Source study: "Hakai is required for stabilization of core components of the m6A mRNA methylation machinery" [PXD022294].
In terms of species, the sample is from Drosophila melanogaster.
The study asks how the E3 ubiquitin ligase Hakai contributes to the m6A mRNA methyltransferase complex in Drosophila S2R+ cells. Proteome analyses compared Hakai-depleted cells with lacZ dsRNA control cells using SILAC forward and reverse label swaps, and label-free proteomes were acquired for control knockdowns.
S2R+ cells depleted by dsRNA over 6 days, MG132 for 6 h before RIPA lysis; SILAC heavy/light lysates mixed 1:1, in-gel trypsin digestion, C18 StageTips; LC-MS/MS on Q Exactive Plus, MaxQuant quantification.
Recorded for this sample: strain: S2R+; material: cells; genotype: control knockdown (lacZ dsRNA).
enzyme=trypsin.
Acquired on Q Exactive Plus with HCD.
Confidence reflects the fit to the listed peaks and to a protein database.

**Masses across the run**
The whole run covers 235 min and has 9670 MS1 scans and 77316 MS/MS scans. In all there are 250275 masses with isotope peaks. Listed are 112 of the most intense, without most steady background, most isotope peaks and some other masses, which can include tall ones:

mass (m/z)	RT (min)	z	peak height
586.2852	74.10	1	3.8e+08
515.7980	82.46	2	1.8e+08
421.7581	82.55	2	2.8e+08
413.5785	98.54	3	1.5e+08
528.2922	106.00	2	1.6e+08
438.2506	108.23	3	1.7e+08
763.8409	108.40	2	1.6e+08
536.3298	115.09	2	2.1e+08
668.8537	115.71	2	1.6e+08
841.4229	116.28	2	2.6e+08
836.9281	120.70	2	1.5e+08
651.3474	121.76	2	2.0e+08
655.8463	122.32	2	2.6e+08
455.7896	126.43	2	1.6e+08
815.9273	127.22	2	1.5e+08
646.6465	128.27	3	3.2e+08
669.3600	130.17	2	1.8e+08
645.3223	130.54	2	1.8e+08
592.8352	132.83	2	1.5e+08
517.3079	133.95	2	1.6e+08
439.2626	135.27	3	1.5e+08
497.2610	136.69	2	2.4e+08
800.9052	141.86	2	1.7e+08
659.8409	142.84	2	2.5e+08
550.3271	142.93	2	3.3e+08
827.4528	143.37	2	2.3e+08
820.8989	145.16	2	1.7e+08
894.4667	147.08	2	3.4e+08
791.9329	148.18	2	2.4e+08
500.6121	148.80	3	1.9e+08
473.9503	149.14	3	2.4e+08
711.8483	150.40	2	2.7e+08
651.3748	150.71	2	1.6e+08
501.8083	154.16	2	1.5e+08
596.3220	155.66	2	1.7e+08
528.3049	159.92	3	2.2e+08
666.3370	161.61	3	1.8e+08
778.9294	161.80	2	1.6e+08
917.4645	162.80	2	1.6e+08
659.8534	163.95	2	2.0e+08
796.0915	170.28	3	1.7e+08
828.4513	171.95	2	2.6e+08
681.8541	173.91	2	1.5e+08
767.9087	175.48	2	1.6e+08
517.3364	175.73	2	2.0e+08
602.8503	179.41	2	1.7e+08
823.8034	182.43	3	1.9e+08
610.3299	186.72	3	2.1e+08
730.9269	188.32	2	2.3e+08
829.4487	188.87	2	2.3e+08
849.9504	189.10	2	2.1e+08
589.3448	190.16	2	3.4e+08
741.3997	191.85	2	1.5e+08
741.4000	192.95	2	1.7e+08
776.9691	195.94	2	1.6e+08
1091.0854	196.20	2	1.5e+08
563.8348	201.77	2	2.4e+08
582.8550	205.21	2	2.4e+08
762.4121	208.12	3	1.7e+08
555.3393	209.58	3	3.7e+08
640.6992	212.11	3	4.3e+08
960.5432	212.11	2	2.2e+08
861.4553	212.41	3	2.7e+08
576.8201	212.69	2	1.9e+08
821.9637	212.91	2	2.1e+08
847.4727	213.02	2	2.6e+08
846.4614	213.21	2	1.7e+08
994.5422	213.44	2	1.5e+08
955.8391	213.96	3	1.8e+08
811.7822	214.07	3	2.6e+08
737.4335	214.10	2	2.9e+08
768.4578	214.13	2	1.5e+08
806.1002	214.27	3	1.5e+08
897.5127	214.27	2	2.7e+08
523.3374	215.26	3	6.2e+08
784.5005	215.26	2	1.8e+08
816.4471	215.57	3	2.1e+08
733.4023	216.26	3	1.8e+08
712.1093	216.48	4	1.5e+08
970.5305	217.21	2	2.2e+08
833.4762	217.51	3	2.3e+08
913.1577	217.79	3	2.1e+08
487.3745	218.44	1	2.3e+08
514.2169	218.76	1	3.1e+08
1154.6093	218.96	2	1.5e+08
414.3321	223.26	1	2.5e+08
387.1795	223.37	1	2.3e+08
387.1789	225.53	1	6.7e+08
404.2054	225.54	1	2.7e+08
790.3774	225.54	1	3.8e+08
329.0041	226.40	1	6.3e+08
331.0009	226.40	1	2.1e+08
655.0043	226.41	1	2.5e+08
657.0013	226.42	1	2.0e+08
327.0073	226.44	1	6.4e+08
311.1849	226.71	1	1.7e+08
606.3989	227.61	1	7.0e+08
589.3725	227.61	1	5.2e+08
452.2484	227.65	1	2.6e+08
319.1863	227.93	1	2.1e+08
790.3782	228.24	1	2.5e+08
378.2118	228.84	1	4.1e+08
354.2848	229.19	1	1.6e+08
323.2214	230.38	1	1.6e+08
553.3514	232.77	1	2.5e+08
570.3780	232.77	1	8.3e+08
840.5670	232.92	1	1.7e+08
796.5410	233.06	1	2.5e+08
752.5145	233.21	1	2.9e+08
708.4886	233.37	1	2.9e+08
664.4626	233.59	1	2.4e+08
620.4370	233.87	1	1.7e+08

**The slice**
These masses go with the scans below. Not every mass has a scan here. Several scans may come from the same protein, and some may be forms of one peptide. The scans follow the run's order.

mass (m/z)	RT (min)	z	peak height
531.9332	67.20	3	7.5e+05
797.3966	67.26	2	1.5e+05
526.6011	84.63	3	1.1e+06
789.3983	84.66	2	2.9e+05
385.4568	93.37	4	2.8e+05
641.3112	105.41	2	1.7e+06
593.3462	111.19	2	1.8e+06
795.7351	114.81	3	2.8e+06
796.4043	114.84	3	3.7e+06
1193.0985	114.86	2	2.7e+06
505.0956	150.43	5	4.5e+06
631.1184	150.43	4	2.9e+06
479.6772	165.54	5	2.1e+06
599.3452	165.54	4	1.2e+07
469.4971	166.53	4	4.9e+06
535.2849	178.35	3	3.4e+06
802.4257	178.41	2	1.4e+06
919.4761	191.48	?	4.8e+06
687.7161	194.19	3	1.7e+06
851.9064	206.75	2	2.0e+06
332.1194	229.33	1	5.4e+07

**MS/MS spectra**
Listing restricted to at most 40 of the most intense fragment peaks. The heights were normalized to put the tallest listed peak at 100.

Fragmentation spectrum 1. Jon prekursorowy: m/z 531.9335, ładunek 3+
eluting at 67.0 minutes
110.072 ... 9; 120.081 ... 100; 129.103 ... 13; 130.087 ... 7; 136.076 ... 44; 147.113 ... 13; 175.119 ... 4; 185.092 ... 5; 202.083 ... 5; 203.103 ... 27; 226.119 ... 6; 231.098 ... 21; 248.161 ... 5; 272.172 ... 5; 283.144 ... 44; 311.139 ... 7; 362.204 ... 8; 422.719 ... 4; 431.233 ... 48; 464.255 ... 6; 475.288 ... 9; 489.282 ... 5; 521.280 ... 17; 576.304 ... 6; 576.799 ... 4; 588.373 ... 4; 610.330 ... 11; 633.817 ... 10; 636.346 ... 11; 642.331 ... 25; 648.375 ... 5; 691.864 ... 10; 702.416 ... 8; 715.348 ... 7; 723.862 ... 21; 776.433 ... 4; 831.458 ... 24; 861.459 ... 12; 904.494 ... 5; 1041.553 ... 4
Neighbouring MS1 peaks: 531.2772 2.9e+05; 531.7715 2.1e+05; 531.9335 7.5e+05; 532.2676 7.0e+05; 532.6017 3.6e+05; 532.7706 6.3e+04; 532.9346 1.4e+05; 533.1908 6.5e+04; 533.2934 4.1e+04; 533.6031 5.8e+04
Fragment assignments:
ion	m/z
imm. F	120.081
IM[Oxidation]AV internal	431.233
a2	283.144
imm. Y	136.076
y11^2	642.331
y12^2	723.862
y9^2	521.280
y1	147.113
y1-H2O	129.103
y11-CH4SO^2	610.330
y12-CH4SO^2	691.864
y11-NH3^2	633.817
imm. H	110.072
y1-NH3	130.087
b2	311.139
y4	464.255
y6	648.375
y8	904.494
y9-CH4SO^2	489.282
y7	776.433
y9	1041.553
y10-NH3^2	576.799
Likeliest peptide: FYNQHQQAIM[Oxidation]AVK
Confidence: 0.99

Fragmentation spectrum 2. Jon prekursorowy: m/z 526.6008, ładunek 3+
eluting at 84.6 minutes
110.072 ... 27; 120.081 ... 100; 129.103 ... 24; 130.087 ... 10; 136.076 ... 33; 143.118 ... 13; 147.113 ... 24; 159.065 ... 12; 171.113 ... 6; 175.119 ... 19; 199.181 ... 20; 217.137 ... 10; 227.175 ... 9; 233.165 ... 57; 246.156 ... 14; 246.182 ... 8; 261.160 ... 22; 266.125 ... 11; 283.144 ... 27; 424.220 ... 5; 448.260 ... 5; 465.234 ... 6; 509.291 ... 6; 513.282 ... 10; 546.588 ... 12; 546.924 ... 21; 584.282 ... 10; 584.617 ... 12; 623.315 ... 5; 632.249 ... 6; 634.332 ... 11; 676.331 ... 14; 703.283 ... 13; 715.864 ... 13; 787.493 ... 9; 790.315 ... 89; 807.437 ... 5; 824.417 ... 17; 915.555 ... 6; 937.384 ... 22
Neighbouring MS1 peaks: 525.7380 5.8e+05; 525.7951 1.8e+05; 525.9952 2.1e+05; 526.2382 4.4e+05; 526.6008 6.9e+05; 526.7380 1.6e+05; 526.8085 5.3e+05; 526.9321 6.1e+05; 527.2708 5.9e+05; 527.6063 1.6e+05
Compared with scan 1, the neutral mass is about 16.00 Da lighter. Shared peaks include scan 1's y1. Shifted by that mass, divided by the ion's charge: that scan's y4 to 448.260, y9^2 to 513.282, y11^2 to 634.332, y12^2 to 715.864.
Fragment assignments:
ion	m/z
imm. F	120.081
imm. Y	136.076
a2	283.144
imm. H	110.072
y1	147.113
y1-H2O	129.103
y12^2	715.864
y11^2	634.332
y9^2	513.282
y1-NH3	130.087
y2	246.182
y4	448.260
Likeliest peptide: FYNQHQQAIMAVK
Confidence: 0.99

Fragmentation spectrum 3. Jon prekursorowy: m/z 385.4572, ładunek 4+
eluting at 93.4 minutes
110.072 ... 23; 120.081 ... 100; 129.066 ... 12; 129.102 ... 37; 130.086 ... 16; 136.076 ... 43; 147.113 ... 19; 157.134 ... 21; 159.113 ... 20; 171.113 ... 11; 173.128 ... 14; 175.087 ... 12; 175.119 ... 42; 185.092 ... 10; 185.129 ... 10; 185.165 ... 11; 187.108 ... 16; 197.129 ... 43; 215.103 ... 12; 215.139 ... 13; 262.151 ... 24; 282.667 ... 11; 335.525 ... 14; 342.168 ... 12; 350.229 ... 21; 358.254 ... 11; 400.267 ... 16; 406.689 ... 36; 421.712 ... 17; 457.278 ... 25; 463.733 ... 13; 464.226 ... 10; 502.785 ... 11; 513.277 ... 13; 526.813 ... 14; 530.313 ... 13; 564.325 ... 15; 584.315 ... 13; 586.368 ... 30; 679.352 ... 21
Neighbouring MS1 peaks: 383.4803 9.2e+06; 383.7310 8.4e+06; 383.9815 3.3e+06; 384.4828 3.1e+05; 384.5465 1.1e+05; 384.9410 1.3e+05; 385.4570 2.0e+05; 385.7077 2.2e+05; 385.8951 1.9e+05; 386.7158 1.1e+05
Fragment assignments:
ion	m/z
imm. F	120.081
imm. Y	136.076
y1	175.119
y5	679.352
a2	157.134
y6^2	421.712
y4	564.325
b5	584.315
LRDQ internal	513.277
y4^2	282.667
b2	185.129
Likeliest peptide: ALRDQIYDFNKR
Confidence: 0.99

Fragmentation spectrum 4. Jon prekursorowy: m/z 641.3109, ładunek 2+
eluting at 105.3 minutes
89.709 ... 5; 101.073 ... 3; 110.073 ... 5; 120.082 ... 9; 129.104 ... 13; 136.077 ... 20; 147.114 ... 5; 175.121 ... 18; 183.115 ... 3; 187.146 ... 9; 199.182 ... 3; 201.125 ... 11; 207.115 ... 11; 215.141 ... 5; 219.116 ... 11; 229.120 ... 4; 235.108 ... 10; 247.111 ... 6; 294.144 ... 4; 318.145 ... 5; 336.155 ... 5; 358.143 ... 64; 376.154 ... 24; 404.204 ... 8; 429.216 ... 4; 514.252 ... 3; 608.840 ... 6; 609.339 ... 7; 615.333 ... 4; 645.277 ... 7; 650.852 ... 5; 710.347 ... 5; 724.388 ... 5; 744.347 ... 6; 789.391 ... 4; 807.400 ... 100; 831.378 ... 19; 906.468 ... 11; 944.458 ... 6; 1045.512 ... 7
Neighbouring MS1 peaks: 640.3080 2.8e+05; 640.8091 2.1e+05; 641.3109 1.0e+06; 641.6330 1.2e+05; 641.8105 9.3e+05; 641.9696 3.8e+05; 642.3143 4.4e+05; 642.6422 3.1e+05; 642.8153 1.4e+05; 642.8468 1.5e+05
Fragment assignments:
ion	m/z
y7	807.400
b3-H2O	358.143
b3	376.154
imm. Y	136.077
y1	175.121
VM[Oxidation]-CO internal	219.116
a2	201.125
y8	906.468
y7^2	404.204
VM[Oxidation] internal	247.111
y6	710.347
b2	229.120
y7-H2O	789.391
Likeliest peptide: EVM[Oxidation]VPGSIYDR
Confidence: 0.99

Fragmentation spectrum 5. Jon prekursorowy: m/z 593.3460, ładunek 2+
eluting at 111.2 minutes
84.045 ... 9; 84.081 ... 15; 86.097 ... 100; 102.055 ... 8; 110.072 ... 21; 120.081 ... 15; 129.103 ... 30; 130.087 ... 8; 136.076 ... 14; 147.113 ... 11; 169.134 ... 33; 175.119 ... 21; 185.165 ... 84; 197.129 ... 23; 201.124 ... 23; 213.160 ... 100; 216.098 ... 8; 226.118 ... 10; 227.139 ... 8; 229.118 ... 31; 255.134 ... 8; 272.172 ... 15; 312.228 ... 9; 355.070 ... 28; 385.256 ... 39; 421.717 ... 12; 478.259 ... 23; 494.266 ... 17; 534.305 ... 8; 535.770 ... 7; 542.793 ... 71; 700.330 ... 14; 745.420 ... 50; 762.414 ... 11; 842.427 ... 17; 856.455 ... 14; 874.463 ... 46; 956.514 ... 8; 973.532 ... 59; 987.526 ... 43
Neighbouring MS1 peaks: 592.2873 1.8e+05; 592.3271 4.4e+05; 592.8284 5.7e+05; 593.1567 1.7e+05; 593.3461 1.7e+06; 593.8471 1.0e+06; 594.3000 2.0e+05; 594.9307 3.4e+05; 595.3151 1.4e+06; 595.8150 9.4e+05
Fragment assignments:
ion	m/z
b2	213.160
imm. L/I	86.097
a2	185.165
y9	973.532
y7	745.420
y8	874.463
VE internal	229.118
y1-H2O	129.103
y9-H2O^2	478.259
SL internal	201.124
imm. K-NH3	84.081
y8-H2O	856.455
y1	147.113
imm. E-H2O	84.045
b3	312.228
y1-NH3	130.087
y9-NH3	956.514
imm. E	102.055
Likeliest peptide: VLVEGSLNNLK
Confidence: 0.90

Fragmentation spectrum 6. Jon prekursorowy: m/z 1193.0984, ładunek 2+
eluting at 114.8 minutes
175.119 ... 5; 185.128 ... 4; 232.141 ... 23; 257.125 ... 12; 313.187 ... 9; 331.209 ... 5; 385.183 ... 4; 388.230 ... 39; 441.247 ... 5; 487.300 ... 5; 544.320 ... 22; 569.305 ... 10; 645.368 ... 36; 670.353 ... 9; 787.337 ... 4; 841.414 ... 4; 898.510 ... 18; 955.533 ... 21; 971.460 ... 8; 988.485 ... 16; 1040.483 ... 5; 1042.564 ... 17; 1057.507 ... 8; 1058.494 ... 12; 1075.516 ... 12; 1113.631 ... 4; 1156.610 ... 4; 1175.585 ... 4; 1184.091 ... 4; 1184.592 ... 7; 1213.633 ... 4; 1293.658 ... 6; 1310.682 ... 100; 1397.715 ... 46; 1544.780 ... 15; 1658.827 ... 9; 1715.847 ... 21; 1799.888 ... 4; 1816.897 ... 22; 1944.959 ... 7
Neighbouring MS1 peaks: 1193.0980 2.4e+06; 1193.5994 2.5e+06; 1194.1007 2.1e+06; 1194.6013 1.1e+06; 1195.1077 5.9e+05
Fragment assignments:
ion	m/z
y15	1310.682
y16	1397.715
y4	388.230
y7	645.368
y2	232.141
y6	544.320
y20	1816.897
y11	955.533
y19	1715.847
y10	898.510
y12	1042.564
b9	988.485
y17	1544.780
QQ internal	257.125
b10-NH3	1058.494
b10	1075.516
b5	569.305
b6	670.353
b3	313.187
y18	1658.827
b10-H2O	1057.507
b9-NH3	971.460
prec-NH3^2	1184.592
y21	1944.959
y15-NH3	1293.658
y1	175.119
y5	487.300
b4	441.247
y3	331.209
y14	1213.633
y13	1156.610
b8	841.414
QQQ internal	385.183
prec-H2O^2	1184.091
b2	185.128
Likeliest peptide: AIQQQTGNFSPGNSGPGVTGVGVGR
Confidence: 0.99

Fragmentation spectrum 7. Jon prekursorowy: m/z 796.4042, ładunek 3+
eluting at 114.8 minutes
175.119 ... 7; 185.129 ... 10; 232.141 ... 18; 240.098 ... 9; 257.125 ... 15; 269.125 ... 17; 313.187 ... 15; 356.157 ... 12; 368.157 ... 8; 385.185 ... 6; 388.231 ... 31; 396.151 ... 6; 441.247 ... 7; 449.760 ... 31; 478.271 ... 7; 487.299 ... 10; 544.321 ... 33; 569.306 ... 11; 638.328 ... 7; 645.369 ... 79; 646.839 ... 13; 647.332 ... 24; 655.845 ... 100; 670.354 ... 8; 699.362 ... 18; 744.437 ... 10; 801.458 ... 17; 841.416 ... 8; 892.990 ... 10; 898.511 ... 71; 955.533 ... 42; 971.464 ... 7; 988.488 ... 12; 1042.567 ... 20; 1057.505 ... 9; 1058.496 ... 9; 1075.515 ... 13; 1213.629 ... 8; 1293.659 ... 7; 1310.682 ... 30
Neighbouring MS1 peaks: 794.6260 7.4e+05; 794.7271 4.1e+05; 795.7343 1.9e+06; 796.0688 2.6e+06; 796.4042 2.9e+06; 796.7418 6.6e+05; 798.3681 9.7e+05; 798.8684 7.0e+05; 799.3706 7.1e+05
Fragment assignments:
ion	m/z
y15^2	655.845
y7	645.369
y10	898.511
y11	955.533
y6	544.321
y4	388.231
y10^2	449.760
y15	1310.682
y15-NH3^2	647.332
y12	1042.567
y16^2	699.362
y2	232.141
PGN internal	269.125
y9	801.458
QQ internal	257.125
b3	313.187
b10	1075.515
y15-H2O^2	646.839
SPGN internal	356.157
b9	988.488
b5	569.306
b2	185.129
y8	744.437
y5	487.299
b10-NH3	1058.496
b10-H2O	1057.505
b6	670.354
b8	841.416
y14	1213.629
y1	175.119
y15-NH3	1293.659
y11^2	478.271
b9-NH3	971.464
b4	441.247
QQQ internal	385.185
Likeliest peptide: AIQQQTGNFSPGNSGPGVTGVGVGR at M+2
Confidence: 0.99

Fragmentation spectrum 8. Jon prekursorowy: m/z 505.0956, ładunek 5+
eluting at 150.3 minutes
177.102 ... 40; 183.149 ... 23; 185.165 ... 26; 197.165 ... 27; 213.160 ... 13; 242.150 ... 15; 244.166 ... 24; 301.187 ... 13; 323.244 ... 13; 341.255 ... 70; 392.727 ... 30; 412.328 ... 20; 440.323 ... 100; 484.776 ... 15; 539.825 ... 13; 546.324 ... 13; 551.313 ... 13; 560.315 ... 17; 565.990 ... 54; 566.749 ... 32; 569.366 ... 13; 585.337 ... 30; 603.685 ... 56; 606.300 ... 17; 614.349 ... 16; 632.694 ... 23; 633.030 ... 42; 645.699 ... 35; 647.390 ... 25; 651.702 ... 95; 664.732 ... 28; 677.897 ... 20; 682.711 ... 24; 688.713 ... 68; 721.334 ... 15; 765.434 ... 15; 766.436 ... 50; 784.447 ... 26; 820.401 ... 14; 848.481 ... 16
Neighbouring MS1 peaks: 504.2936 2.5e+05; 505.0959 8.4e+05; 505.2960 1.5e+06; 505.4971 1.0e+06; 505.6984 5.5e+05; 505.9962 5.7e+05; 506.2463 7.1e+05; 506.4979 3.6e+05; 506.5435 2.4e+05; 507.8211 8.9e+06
Fragment assignments:
ion	m/z
b4	440.323
y17^3	651.702
b3	341.255
y15^3	603.685
y14^3	565.990
y16^3 13C	633.030
y6^2	392.727
y6	784.447
VL-CO internal	185.165
y5	647.390
y2	244.166
y16^3	632.694
a4	412.328
y11^2	677.897
y14^2	848.481
y20^3	765.434
y4-NH3^2	242.150
VL internal	213.160
b5	569.366
b3-H2O	323.244
Likeliest peptide: KVLVEGSLNNLKESLIHFQKPK
Confidence: 0.99

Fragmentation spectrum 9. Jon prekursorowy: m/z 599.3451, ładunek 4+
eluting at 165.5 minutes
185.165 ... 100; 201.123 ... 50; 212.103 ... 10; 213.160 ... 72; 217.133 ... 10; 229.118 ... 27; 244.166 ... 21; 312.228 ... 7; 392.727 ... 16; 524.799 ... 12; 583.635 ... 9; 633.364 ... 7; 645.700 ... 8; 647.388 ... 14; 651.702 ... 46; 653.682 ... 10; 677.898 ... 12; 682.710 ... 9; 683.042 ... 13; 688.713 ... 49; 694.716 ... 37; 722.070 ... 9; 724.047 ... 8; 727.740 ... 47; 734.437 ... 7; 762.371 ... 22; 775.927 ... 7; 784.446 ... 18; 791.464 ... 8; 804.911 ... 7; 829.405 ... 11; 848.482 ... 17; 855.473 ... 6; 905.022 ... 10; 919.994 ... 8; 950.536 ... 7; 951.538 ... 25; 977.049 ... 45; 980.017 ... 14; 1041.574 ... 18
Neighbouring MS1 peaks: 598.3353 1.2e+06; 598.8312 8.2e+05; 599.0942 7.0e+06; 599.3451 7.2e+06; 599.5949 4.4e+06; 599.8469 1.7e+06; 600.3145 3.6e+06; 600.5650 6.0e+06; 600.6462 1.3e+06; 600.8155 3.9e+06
Fragment assignments:
ion	m/z
a2	185.165
b2	213.160
SL internal	201.123
y19^3	727.740
y17^3	651.702
y17^2	977.049
y18^3	694.716
VE internal	229.118
y2	244.166
y6	784.446
y18^2	1041.574
y14^2	848.482
y6^2	392.727
y5	647.388
y11^2	677.898
y15^2	905.022
y13^2	791.464
b3	312.228
y12^2	734.437
Likeliest peptide: VLVEGSLNNLKESLIHFQKPK at M+1
Confidence: 0.99

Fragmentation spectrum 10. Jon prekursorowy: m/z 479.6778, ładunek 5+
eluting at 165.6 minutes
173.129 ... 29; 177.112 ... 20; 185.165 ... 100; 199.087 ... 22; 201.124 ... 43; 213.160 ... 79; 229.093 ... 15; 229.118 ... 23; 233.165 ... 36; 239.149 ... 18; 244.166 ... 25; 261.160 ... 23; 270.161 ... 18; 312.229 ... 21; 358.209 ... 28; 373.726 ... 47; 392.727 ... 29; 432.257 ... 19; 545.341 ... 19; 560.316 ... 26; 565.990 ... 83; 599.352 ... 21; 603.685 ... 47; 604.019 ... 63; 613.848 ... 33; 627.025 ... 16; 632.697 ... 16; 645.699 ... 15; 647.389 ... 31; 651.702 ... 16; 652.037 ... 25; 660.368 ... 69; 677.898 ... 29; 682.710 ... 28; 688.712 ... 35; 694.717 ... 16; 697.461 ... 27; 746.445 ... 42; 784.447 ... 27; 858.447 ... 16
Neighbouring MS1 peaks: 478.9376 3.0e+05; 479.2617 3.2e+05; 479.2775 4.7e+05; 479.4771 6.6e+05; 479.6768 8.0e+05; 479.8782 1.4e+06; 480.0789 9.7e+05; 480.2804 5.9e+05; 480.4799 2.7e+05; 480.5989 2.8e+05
Fragment assignments:
ion	m/z
a2	185.165
y14^3	565.990
b2	213.160
y15^3 13C	604.019
y15^3	603.685
SL internal	201.124
y10^2	613.848
y5	647.389
SL-CO internal	173.129
y11^2	677.898
y6^2	392.727
y6	784.447
y17^3 13C	652.037
y2	244.166
VE internal	229.118
b3	312.229
y17^3	651.702
y16^3	632.697
y18^3	694.717
NN internal	229.093
Likeliest peptide: VLVEGSLNNLKESLIHFQKPK at M+1
Confidence: 0.98

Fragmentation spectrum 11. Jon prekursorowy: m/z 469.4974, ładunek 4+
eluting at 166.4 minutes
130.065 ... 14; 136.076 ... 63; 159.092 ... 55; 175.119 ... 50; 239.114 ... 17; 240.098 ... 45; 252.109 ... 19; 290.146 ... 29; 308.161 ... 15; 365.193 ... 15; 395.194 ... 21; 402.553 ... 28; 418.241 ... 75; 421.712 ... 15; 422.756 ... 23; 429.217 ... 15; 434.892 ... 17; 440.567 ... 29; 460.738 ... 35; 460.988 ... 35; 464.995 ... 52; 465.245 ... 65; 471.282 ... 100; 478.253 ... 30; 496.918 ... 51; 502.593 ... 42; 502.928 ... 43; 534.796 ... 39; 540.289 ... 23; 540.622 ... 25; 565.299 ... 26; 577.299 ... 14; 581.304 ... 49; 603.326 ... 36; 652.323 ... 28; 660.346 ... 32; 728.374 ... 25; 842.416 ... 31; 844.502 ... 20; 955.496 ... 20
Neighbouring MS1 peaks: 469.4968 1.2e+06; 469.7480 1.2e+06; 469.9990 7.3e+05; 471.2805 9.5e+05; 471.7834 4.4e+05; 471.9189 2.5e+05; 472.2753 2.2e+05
Fragment assignments:
ion	m/z
y3	418.241
prec-NH3^4	465.245
imm. Y	136.076
imm. W	159.092
prec-H2O^4	464.995
y1	175.119
y4	581.304
b2-NH3	240.098
y11^3 13C	502.928
y11^3	502.593
y8^2	534.796
y9^2	603.326
b7^2	460.738
y10^2	660.346
y6	842.416
y7^2	478.253
y2	290.146
y10^3	440.567
y9^3	402.553
b5-H2O	652.323
b9-H2O^2	565.299
y12^3 13C	540.622
y5	728.374
y12^3	540.289
b6-H2O^2	395.194
y7	955.496
NH internal	252.109
b2-H2O	239.114
NHL internal	365.193
y6^2	421.712
Likeliest peptide: QQLWNHLLNFYKDR
Confidence: 0.99

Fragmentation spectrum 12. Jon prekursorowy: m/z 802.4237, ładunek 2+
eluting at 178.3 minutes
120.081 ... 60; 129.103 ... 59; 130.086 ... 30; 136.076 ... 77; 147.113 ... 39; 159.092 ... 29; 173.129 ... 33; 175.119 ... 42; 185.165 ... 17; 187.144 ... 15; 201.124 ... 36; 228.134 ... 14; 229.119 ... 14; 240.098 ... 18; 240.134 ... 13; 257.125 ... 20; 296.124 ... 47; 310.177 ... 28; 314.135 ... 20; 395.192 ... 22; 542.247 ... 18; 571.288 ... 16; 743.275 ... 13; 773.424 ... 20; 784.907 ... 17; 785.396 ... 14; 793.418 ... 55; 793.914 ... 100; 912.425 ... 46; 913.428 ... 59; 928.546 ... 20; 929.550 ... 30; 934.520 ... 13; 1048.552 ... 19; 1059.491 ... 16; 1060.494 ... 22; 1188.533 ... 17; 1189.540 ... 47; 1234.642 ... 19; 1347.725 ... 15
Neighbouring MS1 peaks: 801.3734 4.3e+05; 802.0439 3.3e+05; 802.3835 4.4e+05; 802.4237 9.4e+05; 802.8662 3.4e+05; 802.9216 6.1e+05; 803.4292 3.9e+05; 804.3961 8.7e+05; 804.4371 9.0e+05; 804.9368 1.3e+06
Compared with scan 11, the neutral mass is about 271.13 Da lighter. Moved by the same mass: that scan's y3 to 147.113 (y1 here), y4 to 310.177 (y2 here), y6 to 571.288 (y4 here).
Fragment assignments:
ion	m/z
prec-NH3^2	793.914
imm. Y	136.076
imm. F	120.081
y1-H2O	129.103
prec-H2O^2	793.418
y1	147.113
y1-NH3	130.086
imm. W	159.092
y2	310.177
b6-H2O^2	395.192
b2	257.125
y9	1234.642
y8	1048.552
b2-NH3	240.098
y4	571.288
y10	1347.725
LN internal	228.134
y7	934.520
Likeliest peptide: QQLWNHLLNFYK
Confidence: 0.99

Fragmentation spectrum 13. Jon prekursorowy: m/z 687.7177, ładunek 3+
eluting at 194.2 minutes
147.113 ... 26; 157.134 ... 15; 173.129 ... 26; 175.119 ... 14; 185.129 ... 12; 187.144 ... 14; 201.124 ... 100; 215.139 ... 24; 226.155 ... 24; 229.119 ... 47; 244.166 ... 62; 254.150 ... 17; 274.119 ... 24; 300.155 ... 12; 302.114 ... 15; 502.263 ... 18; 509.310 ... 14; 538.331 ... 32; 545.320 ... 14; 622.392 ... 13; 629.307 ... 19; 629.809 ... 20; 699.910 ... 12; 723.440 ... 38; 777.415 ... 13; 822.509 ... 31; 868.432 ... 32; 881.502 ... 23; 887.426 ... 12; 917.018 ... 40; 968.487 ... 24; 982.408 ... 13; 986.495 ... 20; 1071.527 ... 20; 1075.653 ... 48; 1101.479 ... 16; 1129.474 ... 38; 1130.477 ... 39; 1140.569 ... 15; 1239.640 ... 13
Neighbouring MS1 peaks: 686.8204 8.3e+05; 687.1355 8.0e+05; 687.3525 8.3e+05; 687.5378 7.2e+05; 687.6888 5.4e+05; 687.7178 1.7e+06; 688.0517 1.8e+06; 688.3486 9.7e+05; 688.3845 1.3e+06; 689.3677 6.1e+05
Fragment assignments:
ion	m/z
a2	201.124
y10	1075.653
b2	229.119
y17^2	917.018
y6	723.440
y10^2	538.331
y7	822.509
y1	147.113
b9-H2O	968.487
TL internal	215.139
y16^2	881.502
b9	986.495
VPG internal	254.150
LA-CO internal	157.134
b11	1140.569
y4	509.310
TL-CO internal	187.144
y5	622.392
b12	1239.640
b8	887.426
y13^2	699.910
b3	300.155
LA internal	185.129
Likeliest peptide: DLASLYHSVPGVVTLSFKK
Confidence: 0.99

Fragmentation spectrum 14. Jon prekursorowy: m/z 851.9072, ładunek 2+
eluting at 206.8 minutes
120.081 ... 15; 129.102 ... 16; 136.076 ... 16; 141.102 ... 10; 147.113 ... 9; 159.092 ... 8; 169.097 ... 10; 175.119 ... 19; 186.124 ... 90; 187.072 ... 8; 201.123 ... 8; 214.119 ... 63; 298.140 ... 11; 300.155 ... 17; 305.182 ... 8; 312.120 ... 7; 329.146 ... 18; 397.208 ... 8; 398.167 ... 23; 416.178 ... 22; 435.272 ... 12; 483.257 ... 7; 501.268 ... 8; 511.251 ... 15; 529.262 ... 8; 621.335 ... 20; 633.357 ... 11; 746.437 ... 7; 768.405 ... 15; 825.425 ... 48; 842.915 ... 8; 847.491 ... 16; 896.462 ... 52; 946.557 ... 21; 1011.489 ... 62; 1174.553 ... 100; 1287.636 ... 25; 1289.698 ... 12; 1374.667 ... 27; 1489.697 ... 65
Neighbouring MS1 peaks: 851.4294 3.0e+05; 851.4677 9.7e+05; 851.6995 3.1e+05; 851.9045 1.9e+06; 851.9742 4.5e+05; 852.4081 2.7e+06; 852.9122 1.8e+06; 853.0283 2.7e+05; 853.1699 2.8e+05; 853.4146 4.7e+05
Fragment assignments:
ion	m/z
y10	1174.553
a2	186.124
y13	1489.697
b2	214.119
y9	1011.489
y8	896.462
y7	825.425
y12	1374.667
y11	1287.636
b4-H2O	398.167
b4	416.178
y5	621.335
y1	175.119
b3	329.146
imm. Y	136.076
y6	768.405
imm. F	120.081
b5-H2O	511.251
y3	435.272
b5	529.262
SL internal	201.123
a5	501.268
b3-NH3	312.120
Likeliest peptide: NVDSLYDAGFGEFLR
Confidence: 0.99
Likely co-fragmented peptide: GEILDEVVTLSQISAK, 2+, precursor 851.47. Ions: y1 147.113, b2 187.072, b3 300.155, y3 305.182, y6 633.357, y7 746.437, y8 847.491, y9 946.557, y12 1289.698

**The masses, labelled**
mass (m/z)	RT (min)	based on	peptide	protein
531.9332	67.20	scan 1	FYNQHQQAIM[Oxidation]AVK	Upf1
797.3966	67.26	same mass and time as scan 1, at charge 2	FYNQHQQAIM[Oxidation]AVK	Upf1
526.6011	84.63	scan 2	FYNQHQQAIMAVK	Upf1
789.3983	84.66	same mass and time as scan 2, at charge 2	FYNQHQQAIMAVK	Upf1
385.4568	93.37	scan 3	ALRDQIYDFNKR	Dref
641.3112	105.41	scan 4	EVM[Oxidation]VPGSIYDR	Upf1
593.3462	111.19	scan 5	VLVEGSLNNLK	Upf1
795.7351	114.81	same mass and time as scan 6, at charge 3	AIQQQTGNFSPGNSGPGVTGVGVGR	Upf1
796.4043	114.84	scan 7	AIQQQTGNFSPGNSGPGVTGVGVGR at M+2	Upf1
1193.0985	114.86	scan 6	AIQQQTGNFSPGNSGPGVTGVGVGR	Upf1
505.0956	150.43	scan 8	KVLVEGSLNNLKESLIHFQKPK	Upf1
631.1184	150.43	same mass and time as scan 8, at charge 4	KVLVEGSLNNLKESLIHFQKPK	Upf1
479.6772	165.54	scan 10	VLVEGSLNNLKESLIHFQKPK at M+1	Upf1
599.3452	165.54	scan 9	VLVEGSLNNLKESLIHFQKPK at M+1	Upf1
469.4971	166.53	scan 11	QQLWNHLLNFYKDR	Upf1
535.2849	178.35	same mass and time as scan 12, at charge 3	QQLWNHLLNFYK	Upf1
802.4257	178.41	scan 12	QQLWNHLLNFYK	Upf1
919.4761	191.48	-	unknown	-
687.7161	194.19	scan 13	DLASLYHSVPGVVTLSFKK	Dref
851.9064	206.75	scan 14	NVDSLYDAGFGEFLR	Dref
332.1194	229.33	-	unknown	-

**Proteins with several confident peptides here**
- Scans 1, 2, 4, 5, 6, 7, 8, 9, 10, 11 and 12: 8 peptides of Regulator of nonsense transcripts 1 homolog (Upf1, Q9VYS3). These scans cover residues 862-897, 919-929, 1040-1052 and 1056-1080 of its 1180 residues.
- Scans 3, 13 and 14: 3 peptides of DREF transcription factor (Dref, O96083). These scans cover residues 239-253 and 660-690 of its 709 residues.